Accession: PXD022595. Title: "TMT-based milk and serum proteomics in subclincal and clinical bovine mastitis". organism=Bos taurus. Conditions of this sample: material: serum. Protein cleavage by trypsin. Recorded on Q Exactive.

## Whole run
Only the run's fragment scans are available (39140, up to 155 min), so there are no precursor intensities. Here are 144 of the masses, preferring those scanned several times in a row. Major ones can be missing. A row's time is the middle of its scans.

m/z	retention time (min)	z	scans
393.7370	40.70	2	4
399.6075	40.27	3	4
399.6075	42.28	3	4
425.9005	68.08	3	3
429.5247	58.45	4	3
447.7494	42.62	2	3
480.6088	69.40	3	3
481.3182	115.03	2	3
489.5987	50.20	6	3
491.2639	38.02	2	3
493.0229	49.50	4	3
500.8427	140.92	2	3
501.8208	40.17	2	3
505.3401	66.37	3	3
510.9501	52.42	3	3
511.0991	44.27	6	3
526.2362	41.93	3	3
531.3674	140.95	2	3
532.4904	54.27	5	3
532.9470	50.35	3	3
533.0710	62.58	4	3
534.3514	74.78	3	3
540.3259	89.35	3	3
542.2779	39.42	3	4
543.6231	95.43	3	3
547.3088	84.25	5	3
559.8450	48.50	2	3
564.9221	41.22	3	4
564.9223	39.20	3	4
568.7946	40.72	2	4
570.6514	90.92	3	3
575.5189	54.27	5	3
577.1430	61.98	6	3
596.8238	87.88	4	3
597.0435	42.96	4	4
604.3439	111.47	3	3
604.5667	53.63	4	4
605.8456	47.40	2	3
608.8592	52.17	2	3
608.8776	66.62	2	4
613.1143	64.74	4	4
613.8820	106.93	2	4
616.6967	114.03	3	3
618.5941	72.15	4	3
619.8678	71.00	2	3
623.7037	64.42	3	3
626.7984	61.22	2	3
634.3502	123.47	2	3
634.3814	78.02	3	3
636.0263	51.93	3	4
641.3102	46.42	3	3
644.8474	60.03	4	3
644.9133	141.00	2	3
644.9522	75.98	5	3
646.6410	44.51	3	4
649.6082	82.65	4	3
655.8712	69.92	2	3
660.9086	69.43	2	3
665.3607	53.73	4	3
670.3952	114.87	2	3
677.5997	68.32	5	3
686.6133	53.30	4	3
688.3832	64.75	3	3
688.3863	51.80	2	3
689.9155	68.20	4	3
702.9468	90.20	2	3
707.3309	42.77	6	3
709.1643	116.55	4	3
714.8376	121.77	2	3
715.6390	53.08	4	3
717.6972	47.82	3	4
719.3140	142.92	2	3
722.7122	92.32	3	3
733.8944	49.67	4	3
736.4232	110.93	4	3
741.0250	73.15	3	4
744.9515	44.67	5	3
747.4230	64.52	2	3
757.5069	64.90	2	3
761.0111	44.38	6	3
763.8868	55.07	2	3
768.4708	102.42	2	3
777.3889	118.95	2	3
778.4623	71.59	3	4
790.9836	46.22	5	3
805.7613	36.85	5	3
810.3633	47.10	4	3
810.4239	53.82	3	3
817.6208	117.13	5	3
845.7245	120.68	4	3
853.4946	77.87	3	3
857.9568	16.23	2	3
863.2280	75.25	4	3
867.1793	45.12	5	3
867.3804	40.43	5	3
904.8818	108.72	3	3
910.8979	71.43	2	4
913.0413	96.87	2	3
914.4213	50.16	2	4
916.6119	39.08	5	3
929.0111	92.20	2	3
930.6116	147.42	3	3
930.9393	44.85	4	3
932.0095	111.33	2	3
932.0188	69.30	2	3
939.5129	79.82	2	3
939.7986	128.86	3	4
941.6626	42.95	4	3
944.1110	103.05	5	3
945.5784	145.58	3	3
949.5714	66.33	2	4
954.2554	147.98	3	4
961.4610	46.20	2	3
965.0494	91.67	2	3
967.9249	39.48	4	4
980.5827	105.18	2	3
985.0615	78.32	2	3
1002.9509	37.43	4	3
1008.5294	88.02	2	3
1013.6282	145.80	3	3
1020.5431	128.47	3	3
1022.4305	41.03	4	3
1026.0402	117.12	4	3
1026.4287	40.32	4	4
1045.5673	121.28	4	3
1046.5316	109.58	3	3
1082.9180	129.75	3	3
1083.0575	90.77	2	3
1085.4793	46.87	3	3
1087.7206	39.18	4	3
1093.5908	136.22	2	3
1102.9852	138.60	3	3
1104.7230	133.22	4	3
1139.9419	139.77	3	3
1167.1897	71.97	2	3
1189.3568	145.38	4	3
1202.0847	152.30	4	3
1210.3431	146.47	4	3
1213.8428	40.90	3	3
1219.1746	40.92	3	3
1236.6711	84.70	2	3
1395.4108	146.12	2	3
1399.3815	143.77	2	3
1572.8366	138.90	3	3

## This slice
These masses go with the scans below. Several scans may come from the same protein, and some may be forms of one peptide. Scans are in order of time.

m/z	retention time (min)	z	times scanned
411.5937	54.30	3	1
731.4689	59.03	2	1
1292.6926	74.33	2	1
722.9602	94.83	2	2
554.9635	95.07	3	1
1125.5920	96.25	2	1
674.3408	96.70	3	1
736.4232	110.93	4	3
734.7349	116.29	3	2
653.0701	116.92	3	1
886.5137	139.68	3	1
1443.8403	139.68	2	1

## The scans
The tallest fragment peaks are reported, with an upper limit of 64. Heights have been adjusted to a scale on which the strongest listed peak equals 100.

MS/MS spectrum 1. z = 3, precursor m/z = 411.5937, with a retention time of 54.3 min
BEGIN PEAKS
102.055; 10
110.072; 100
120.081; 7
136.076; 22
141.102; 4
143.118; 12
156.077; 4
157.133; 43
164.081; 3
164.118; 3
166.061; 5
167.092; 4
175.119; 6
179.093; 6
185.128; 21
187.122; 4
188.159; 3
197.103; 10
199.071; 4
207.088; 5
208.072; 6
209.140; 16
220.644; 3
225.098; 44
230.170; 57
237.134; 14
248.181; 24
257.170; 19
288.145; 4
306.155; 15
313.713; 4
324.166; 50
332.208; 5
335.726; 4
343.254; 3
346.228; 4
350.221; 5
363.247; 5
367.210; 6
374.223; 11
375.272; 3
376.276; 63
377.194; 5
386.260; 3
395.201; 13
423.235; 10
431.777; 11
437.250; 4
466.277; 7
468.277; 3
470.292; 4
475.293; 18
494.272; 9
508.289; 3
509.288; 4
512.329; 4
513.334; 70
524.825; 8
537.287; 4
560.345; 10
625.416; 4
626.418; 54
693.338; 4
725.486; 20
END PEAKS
Top hit: LAVSHVIHK(tmt), 0.99
What each peak is: 376.276 = y1, 513.334 = y2, 257.170 = y2++, 626.418 = y3, 313.713 = y3++, 725.486 = y4, 363.247 = y4++, 431.777 = y5++, 475.293 = y6++, 524.825 = y7++, 350.221 = y7+++, 560.345 = y8++, 185.128 = b2, 508.289 = b5, 157.133 = a2, 197.103 = int SH-CO, 207.088 = int SH-H2O, 209.140 = int HV-CO, 225.098 = int SH, 237.134 = int HV, 306.155 = int VSH-H2O, 324.166 = int VSH, 395.201 = int AVSH, 423.235 = int VSHV, 437.250 = int SHVI, 110.072 = H immonium, 230.170 = cleaved tag

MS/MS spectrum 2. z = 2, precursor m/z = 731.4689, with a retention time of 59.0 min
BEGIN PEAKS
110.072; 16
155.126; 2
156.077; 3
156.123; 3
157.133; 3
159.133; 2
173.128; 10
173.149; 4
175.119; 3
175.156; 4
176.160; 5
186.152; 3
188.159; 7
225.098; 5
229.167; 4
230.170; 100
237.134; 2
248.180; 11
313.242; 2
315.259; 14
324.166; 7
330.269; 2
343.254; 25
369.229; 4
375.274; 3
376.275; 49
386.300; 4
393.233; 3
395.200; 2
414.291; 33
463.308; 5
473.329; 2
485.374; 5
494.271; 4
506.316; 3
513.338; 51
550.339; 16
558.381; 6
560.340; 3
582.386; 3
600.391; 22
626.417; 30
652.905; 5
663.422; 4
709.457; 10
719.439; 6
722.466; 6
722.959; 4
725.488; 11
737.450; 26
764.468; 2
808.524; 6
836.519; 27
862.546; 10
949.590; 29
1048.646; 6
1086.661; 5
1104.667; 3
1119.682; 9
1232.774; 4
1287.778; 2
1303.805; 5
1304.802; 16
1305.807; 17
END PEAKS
Compared with scan 1, the neutral mass is about 229.16 Da heavier. Recurring here: that scan's y1, y2, y3, y4 and y8++. Moved by the same mass: scan 1's b2 to 414.291, b5 to 737.450.
Top hit: (tmt)-LAVSHVIHK(tmt), 0.99
What each peak is: 376.275 = y1, 513.338 = y2, 626.417 = y3, 725.488 = y4, 862.546 = y5, 1048.646 = y7, 1119.682 = y8, 560.340 = y8++, 343.254 = b1, 414.291 = b2, 600.391 = b4, 737.450 = b5, 369.229 = b5++, 836.519 = b6, 1086.661 = b8, 582.386 = b4-H2O, 719.439 = b5-H2O, 315.259 = a1, 386.300 = a2, 709.457 = a5, 808.524 = a6, 722.466 = precursor-H2O++, 722.959 = precursor-NH3++, 225.098 = int SH, 237.134 = int HV, 324.166 = int VSH, 395.200 = int AVSH, 110.072 = H immonium, 230.170 = cleaved tag

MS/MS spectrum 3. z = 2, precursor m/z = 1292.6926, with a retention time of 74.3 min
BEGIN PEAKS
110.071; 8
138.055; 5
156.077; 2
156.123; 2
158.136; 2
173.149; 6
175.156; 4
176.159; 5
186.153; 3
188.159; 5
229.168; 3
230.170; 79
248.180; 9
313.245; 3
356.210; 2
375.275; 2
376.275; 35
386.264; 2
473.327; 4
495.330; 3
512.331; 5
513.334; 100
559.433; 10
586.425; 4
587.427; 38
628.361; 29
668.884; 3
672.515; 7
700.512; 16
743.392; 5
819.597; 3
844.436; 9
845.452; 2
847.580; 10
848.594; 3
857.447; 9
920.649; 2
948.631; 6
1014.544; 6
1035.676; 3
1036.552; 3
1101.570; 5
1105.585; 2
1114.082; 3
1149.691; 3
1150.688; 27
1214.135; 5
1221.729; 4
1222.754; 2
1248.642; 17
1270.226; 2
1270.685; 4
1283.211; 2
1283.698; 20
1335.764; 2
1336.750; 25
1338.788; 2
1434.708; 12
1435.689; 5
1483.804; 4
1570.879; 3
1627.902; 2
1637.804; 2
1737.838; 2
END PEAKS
Top hit: (tmt)-K(tmt)IFTSDADFSGITDDHK(tmt), 0.99
What each peak is: 376.275 = y1, 513.334 = y2, 628.361 = y3, 743.392 = y4, 844.436 = y5, 1014.544 = y7, 1101.570 = y8, 1248.642 = y9, 1434.708 = y11, 587.427 = b1, 700.512 = b2, 847.580 = b3, 948.631 = b4, 1150.688 = b6, 1221.729 = b7, 1336.750 = b8, 668.884 = b8++, 1483.804 = b9, 559.433 = a1, 672.515 = a2, 819.597 = a3, 1283.698 = precursor-H2O++, 110.071 = H immonium, 230.170 = cleaved tag

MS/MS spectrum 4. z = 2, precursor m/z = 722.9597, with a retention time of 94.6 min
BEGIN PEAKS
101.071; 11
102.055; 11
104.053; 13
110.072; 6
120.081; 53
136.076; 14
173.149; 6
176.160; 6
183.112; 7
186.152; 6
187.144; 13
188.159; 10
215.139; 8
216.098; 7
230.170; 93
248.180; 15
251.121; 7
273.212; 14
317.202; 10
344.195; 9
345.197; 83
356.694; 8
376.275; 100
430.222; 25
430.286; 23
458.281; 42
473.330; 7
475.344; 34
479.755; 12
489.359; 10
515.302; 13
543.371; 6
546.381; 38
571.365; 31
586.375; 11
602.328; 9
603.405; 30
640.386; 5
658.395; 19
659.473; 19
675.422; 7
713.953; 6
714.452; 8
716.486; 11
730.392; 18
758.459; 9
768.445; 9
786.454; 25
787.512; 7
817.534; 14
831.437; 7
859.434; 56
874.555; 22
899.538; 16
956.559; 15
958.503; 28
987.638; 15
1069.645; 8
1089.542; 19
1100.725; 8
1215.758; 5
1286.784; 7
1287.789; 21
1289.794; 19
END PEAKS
Top hit: (tmt)-DILSQLGIK(tmt), 0.99
What each peak is: 376.275 = y1, 489.359 = y2, 546.381 = y3, 874.555 = y6, 987.638 = y7, 1100.725 = y8, 345.197 = b1, 458.281 = b2, 571.365 = b3, 658.395 = b4, 786.454 = b5, 899.538 = b6, 956.559 = b7, 1069.645 = b8, 640.386 = b4-H2O, 768.445 = b5-H2O, 317.202 = a1, 430.286 = a2, 543.371 = a3, 758.459 = a5, 713.953 = precursor-H2O++, 714.452 = precursor-NH3++, 216.098 = int SQ, 101.071 = Q immonium, 230.170 = cleaved tag
Probable second peptide in the scan: (tmt)-SPTSQEVMFLTIQVK(tmt), 3+, precursor 722.75. Ions: 475.344 = y2, 515.302 = b3, 603.405 = y3, 716.486 = y4, 730.392 = b5, 817.534 = y5, 859.434 = b6, 958.503 = b7, 1089.542 = b8

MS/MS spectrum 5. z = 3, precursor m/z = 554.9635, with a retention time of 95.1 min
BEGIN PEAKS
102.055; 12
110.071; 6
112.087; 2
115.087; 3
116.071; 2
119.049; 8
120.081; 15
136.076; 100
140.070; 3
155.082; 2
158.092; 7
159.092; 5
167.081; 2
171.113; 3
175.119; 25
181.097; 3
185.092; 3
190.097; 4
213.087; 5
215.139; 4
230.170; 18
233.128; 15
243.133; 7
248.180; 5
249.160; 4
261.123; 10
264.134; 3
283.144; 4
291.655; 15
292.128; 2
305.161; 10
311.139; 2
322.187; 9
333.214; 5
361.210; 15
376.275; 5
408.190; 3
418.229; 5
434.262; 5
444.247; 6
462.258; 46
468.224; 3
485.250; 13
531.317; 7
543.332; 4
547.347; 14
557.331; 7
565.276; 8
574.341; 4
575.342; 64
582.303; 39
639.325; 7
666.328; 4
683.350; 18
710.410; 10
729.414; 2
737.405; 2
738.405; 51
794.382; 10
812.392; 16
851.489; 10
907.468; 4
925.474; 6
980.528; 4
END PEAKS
Top hit: (tmt)-MTLYLETPYFR, 0.99
What each peak is: 175.119 = y1, 322.187 = y2, 485.250 = y3, 582.303 = y4, 291.655 = y4++, 683.350 = y5, 812.392 = y6, 925.474 = y7, 361.210 = b1, 462.258 = b2, 575.342 = b3, 738.405 = b4, 851.489 = b5, 980.528 = b6, 158.092 = y1-NH3, 305.161 = y2-NH3, 468.224 = y3-NH3, 565.276 = y4-NH3, 283.144 = y4-NH3++, 666.328 = y5-NH3, 794.382 = y6-H2O, 907.468 = y7-H2O, 444.247 = b2-H2O, 557.331 = b3-H2O, 333.214 = a1, 434.262 = a2, 547.347 = a3, 710.410 = a4, 215.139 = int TL, 233.128 = int PY-CO, 243.133 = int LE, 261.123 = int PY, 311.139 = int YF, 408.190 = int PYF, 102.055 = E immonium, 112.087 = R-NH3 immonium, 120.081 = F immonium, 136.076 = Y immonium, 230.170 = cleaved tag

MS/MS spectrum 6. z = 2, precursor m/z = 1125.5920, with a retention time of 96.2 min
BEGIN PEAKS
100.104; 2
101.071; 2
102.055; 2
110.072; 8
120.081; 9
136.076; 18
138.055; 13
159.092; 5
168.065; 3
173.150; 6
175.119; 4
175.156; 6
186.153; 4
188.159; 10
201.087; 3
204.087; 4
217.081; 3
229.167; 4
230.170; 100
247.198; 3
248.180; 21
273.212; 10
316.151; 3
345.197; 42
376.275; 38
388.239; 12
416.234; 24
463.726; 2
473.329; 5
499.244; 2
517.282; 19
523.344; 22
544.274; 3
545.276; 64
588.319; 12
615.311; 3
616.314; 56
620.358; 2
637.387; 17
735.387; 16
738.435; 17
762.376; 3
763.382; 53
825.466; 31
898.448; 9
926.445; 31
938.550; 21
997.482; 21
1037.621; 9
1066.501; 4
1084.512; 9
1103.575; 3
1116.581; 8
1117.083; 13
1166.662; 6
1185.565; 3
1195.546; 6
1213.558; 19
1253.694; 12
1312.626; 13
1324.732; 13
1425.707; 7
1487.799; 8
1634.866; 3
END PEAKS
Top hit: (tmt)-DAEAFYASEVLSTNFK(tmt), 0.99
What each peak is: 376.275 = y1, 523.344 = y2, 637.387 = y3, 738.435 = y4, 825.466 = y5, 938.550 = y6, 1037.621 = y7, 1166.662 = y8, 1253.694 = y9, 1324.732 = y10, 1487.799 = y11, 1634.866 = y12, 345.197 = b1, 416.234 = b2, 545.276 = b3, 616.314 = b4, 763.382 = b5, 926.445 = b6, 997.482 = b7, 1084.512 = b8, 1213.558 = b9, 1312.626 = b10, 1425.707 = b11, 620.358 = y3-NH3, 1066.501 = b8-H2O, 1195.546 = b9-H2O, 388.239 = a2, 517.282 = a3, 588.319 = a4, 735.387 = a5, 898.448 = a6, 1185.565 = a9, 1116.581 = precursor-H2O++, 1117.083 = precursor-NH3++, 201.087 = int AE, 217.081 = int SE, 316.151 = int SEV, 102.055 = E immonium, 120.081 = F immonium, 136.076 = Y immonium, 230.170 = cleaved tag

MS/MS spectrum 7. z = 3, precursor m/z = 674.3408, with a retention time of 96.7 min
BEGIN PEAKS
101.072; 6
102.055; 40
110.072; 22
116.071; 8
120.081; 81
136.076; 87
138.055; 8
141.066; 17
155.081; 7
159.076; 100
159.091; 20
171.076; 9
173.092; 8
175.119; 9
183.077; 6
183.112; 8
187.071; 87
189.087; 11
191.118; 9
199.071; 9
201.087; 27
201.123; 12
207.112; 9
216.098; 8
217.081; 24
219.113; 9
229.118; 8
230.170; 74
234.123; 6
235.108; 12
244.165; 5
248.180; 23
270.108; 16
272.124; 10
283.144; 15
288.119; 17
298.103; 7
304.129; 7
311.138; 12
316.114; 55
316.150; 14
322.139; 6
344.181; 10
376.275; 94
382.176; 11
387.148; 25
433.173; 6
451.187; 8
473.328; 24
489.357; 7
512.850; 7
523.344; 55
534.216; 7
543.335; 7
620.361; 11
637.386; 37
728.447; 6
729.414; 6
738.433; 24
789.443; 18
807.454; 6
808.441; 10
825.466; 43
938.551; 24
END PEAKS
Against scan 6, this peptide measures about 229.17 Da lighter. The peaks in common include scan 6's y1, y2, y3, y4, y5 and y6. Shifted by that mass: scan 6's b2 to 187.071, b3 to 316.114, b4 to 387.148, b5 to 534.216.
Top hit: DAEAFYASEVLSTNFK(tmt), 0.99
What each peak is: 376.275 = y1, 523.344 = y2, 637.386 = y3, 738.433 = y4, 825.466 = y5, 938.551 = y6, 187.071 = b2, 316.114 = b3, 387.148 = b4, 534.216 = b5, 620.361 = y3-NH3, 807.454 = y5-H2O, 808.441 = y5-NH3, 298.103 = b3-H2O, 159.076 = a2, 288.119 = a3, 171.076 = int ST-H2O, 173.092 = int AE-CO, 183.077 = int AE-H2O, 183.112 = int LS-H2O, 189.087 = int ST, 191.118 = int AF-CO, 199.071 = int SE-H2O, 201.087 = int AE, 201.123 = int LS, 207.112 = int YA-CO, 216.098 = int TN, 217.081 = int SE, 219.113 = int AF, 229.118 = int EV, 235.108 = int YA, 272.124 = int AEA, 283.144 = int FY-CO, 304.129 = int YAS-H2O, 311.138 = int FY, 316.150 = int SEV, 322.139 = int YAS, 382.176 = int AFY, 102.055 = E immonium, 120.081 = F immonium, 136.076 = Y immonium, 230.170 = cleaved tag

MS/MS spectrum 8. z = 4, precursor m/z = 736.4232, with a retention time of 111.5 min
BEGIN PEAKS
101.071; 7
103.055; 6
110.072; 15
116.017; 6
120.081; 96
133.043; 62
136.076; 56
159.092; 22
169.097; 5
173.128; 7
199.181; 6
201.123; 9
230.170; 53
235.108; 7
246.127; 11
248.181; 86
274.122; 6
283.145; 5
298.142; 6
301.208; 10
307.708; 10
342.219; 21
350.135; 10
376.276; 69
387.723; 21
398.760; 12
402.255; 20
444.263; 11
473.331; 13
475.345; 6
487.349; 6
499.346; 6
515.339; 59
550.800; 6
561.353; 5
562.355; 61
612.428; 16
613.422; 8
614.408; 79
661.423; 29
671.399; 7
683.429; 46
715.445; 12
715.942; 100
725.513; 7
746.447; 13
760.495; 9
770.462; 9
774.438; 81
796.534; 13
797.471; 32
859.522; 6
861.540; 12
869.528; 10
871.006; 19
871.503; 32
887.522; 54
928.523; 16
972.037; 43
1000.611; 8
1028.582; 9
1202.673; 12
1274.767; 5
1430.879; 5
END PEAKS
Top hit: not identified

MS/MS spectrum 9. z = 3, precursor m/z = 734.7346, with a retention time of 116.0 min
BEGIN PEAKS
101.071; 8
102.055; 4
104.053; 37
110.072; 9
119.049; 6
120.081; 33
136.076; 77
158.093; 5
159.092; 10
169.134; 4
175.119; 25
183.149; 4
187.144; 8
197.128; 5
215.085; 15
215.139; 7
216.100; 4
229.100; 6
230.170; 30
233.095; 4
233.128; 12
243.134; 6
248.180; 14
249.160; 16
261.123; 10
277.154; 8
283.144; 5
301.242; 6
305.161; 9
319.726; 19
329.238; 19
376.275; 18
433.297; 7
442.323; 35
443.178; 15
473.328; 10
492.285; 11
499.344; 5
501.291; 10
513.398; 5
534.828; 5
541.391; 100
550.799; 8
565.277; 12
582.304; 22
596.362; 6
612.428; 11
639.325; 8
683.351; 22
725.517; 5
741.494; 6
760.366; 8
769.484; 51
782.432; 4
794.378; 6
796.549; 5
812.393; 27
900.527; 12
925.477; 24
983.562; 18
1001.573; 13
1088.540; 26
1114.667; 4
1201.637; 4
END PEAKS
Relative to scan 5, this peptide measures about 539.31 Da heavier. Shared peaks include scan 5's y1, y4, y5, y6 and y7. Moved by the same mass: scan 5's b1 to 900.527 (b6 here), b2 to 1001.573 (b7 here), b3 to 1114.667 (b8 here).
Top hit: (tmt)-VIVPMMTLYLETPYFR, 0.99
What each peak is: 175.119 = y1, 582.304 = y4, 683.351 = y5, 812.393 = y6, 925.477 = y7, 1088.540 = y8, 329.238 = b1, 442.323 = b2, 541.391 = b3, 769.484 = b5, 900.527 = b6, 1001.573 = b7, 1114.667 = b8, 158.093 = y1-NH3, 305.161 = y2-NH3, 565.277 = y4-NH3, 283.144 = y4-NH3++, 794.378 = y6-H2O, 983.562 = b7-H2O, 301.242 = a1, 513.398 = a3, 741.494 = a5, 169.134 = int VP-CO, 187.144 = int TL-CO, 197.128 = int VP, 215.085 = int MT-H2O, 215.139 = int TL, 229.100 = int PM, 233.095 = int MT, 233.128 = int PY-CO, 243.134 = int LE, 249.160 = int LY-CO, 261.123 = int PY, 277.154 = int LY, 102.055 = E immonium, 104.053 = M immonium, 120.081 = F immonium, 136.076 = Y immonium, 230.170 = cleaved tag

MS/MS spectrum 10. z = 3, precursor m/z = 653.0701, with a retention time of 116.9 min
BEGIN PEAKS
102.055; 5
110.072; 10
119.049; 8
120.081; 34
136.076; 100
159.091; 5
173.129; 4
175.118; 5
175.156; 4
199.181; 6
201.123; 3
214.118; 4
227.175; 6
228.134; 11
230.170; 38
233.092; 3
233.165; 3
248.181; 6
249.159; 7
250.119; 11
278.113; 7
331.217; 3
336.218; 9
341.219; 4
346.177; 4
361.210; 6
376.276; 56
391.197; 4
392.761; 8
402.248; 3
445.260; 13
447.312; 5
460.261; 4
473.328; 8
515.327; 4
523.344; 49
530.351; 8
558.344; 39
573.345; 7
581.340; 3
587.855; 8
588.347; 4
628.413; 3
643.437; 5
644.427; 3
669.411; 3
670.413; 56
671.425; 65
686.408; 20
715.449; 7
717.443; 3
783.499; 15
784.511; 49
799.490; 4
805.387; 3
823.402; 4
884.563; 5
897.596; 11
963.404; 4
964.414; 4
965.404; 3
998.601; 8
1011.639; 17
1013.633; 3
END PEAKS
Top hit: (tmt)-TNLILLNYIFFK(tmt), 0.99
What each peak is: 376.276 = y1, 523.344 = y2, 670.413 = y3, 783.499 = y4, 331.217 = b1, 445.260 = b2, 558.344 = b3, 671.425 = b4, 784.511 = b5, 897.596 = b6, 1011.639 = b7, 530.351 = a3, 643.437 = a4, 199.181 = int LI-CO, 227.175 = int LI, 228.134 = int NL, 250.119 = int NY-CO, 278.113 = int NY, 341.219 = int NLI, 391.197 = int LNY, 120.081 = F immonium, 136.076 = Y immonium, 230.170 = cleaved tag

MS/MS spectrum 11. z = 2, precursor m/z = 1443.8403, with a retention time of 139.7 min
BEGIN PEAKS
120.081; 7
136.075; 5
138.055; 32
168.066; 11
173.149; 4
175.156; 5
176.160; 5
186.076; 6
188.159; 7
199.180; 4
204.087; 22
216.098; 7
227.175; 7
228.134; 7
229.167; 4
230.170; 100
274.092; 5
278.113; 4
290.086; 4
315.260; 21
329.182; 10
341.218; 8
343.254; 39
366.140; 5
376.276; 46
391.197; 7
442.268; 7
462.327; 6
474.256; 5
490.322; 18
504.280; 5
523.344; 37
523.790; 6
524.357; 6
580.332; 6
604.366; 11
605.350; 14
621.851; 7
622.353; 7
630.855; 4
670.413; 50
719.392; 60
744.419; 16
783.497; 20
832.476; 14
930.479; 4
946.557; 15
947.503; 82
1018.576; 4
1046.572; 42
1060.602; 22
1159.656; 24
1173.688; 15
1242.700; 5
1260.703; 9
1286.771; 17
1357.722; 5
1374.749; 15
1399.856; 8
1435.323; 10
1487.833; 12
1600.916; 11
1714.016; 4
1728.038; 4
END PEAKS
Against scan 10, the neutral mass is about 929.48 Da heavier. Recurring here: scan 10's y1, y2, y3 and y4. Moved by the same mass: that scan's b1 to 1260.703 (b9 here), b2 to 1374.749 (b10 here), b3 to 1487.833 (b11 here), b4 to 1600.916 (b12 here).
Top hit: (tmt)-LFNDLDVLTNLILLNYIFFK(tmt), 0.99
What each peak is: 376.276 = y1, 523.344 = y2, 670.413 = y3, 783.497 = y4, 946.557 = y5, 1060.602 = y6, 1173.688 = y7, 1286.771 = y8, 1399.856 = y9, 1728.038 = y12, 343.254 = b1, 490.322 = b2, 604.366 = b3, 719.392 = b4, 832.476 = b5, 947.503 = b6, 1046.572 = b7, 1159.656 = b8, 1260.703 = b9, 1374.749 = b10, 1487.833 = b11, 1600.916 = b12, 930.479 = b6-NH3, 1242.700 = b9-H2O, 1357.722 = b10-NH3, 315.260 = a1, 462.327 = a2, 1018.576 = a7, 1435.323 = precursor-NH3++, 199.180 = int LI-CO, 216.098 = int TN, 227.175 = int LI, 228.134 = int NL, 278.113 = int NY, 329.182 = int LTN, 341.218 = int NLI, 391.197 = int LNY, 442.268 = int LTNL, 504.280 = int LLNY, 120.081 = F immonium, 136.075 = Y immonium, 230.170 = cleaved tag

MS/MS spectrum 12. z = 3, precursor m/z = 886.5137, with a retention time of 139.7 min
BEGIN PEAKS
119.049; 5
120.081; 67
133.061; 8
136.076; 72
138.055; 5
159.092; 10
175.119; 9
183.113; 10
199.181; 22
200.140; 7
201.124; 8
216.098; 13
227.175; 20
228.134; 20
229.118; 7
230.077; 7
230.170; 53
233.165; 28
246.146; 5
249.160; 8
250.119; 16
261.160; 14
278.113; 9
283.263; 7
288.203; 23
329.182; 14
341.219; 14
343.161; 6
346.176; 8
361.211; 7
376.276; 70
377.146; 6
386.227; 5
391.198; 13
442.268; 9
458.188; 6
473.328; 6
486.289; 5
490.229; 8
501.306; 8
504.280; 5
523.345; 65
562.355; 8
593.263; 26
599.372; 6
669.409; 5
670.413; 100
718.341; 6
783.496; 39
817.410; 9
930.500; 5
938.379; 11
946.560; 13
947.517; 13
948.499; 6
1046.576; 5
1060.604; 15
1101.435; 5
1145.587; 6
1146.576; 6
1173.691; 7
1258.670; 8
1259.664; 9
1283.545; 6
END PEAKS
Against scan 11, the neutral mass is about 229.15 Da lighter. Recurring here: scan 11's y1, y2, y3, y4, y5, y6 and y7. Moved by the same mass: that scan's b6 to 718.341, b7 to 817.410, b8 to 930.500, b10 to 1145.587, b11 to 1258.670.
Top hit: LFNDLDVLTNLILLNYIFFK(tmt), 0.99
What each peak is: 376.276 = y1, 523.345 = y2, 670.413 = y3, 783.496 = y4, 946.560 = y5, 1060.604 = y6, 1173.691 = y7, 261.160 = b2, 490.229 = b4, 718.341 = b6, 817.410 = b7, 930.500 = b8, 1145.587 = b10, 1258.670 = b11, 233.165 = a2, 199.181 = int LI-CO, 200.140 = int NL-CO, 201.124 = int DL-CO, 216.098 = int TN, 227.175 = int LI, 228.134 = int NL, 229.118 = int DL, 230.077 = int ND, 250.119 = int NY-CO, 278.113 = int NY, 329.182 = int LTN, 341.219 = int NLI, 343.161 = int NDL, 377.146 = int FND, 391.198 = int LNY, 442.268 = int LTNL, 458.188 = int NDLD, 504.280 = int LLNY, 120.081 = F immonium, 136.076 = Y immonium, 230.170 = cleaved tag, 1259.664 = b11 isotope

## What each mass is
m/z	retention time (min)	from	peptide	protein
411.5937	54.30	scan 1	LAVSHVIHK(tmt)	SERPINA3-7
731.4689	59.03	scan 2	(tmt)-LAVSHVIHK(tmt)	SERPINA3-7
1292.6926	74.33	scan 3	(tmt)-K(tmt)IFTSDADFSGITDDHK(tmt)	a variant or close relative of SERPINA3-7
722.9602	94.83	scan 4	(tmt)-DILSQLGIK(tmt)	SERPINA3-7
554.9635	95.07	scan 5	(tmt)-MTLYLETPYFR	SERPINA3-7
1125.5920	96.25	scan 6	(tmt)-DAEAFYASEVLSTNFK(tmt)	SERPINA3-7
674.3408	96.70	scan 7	DAEAFYASEVLSTNFK(tmt)	SERPINA3-7
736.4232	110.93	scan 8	no label	-
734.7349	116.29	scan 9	(tmt)-VIVPMMTLYLETPYFR	SERPINA3-7
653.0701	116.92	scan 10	(tmt)-TNLILLNYIFFK(tmt)	SERPINA3-7
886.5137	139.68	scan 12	LFNDLDVLTNLILLNYIFFK(tmt)	SERPINA3-7
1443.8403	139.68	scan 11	(tmt)-LFNDLDVLTNLILLNYIFFK(tmt)	SERPINA3-7

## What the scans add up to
- Scans 1, 2, 3, 4, 5, 6, 7, 9, 10, 11 and 12: 8 peptides of Serpin A3-7 (SERPINA3-7, A2I7N3) or of its close relatives.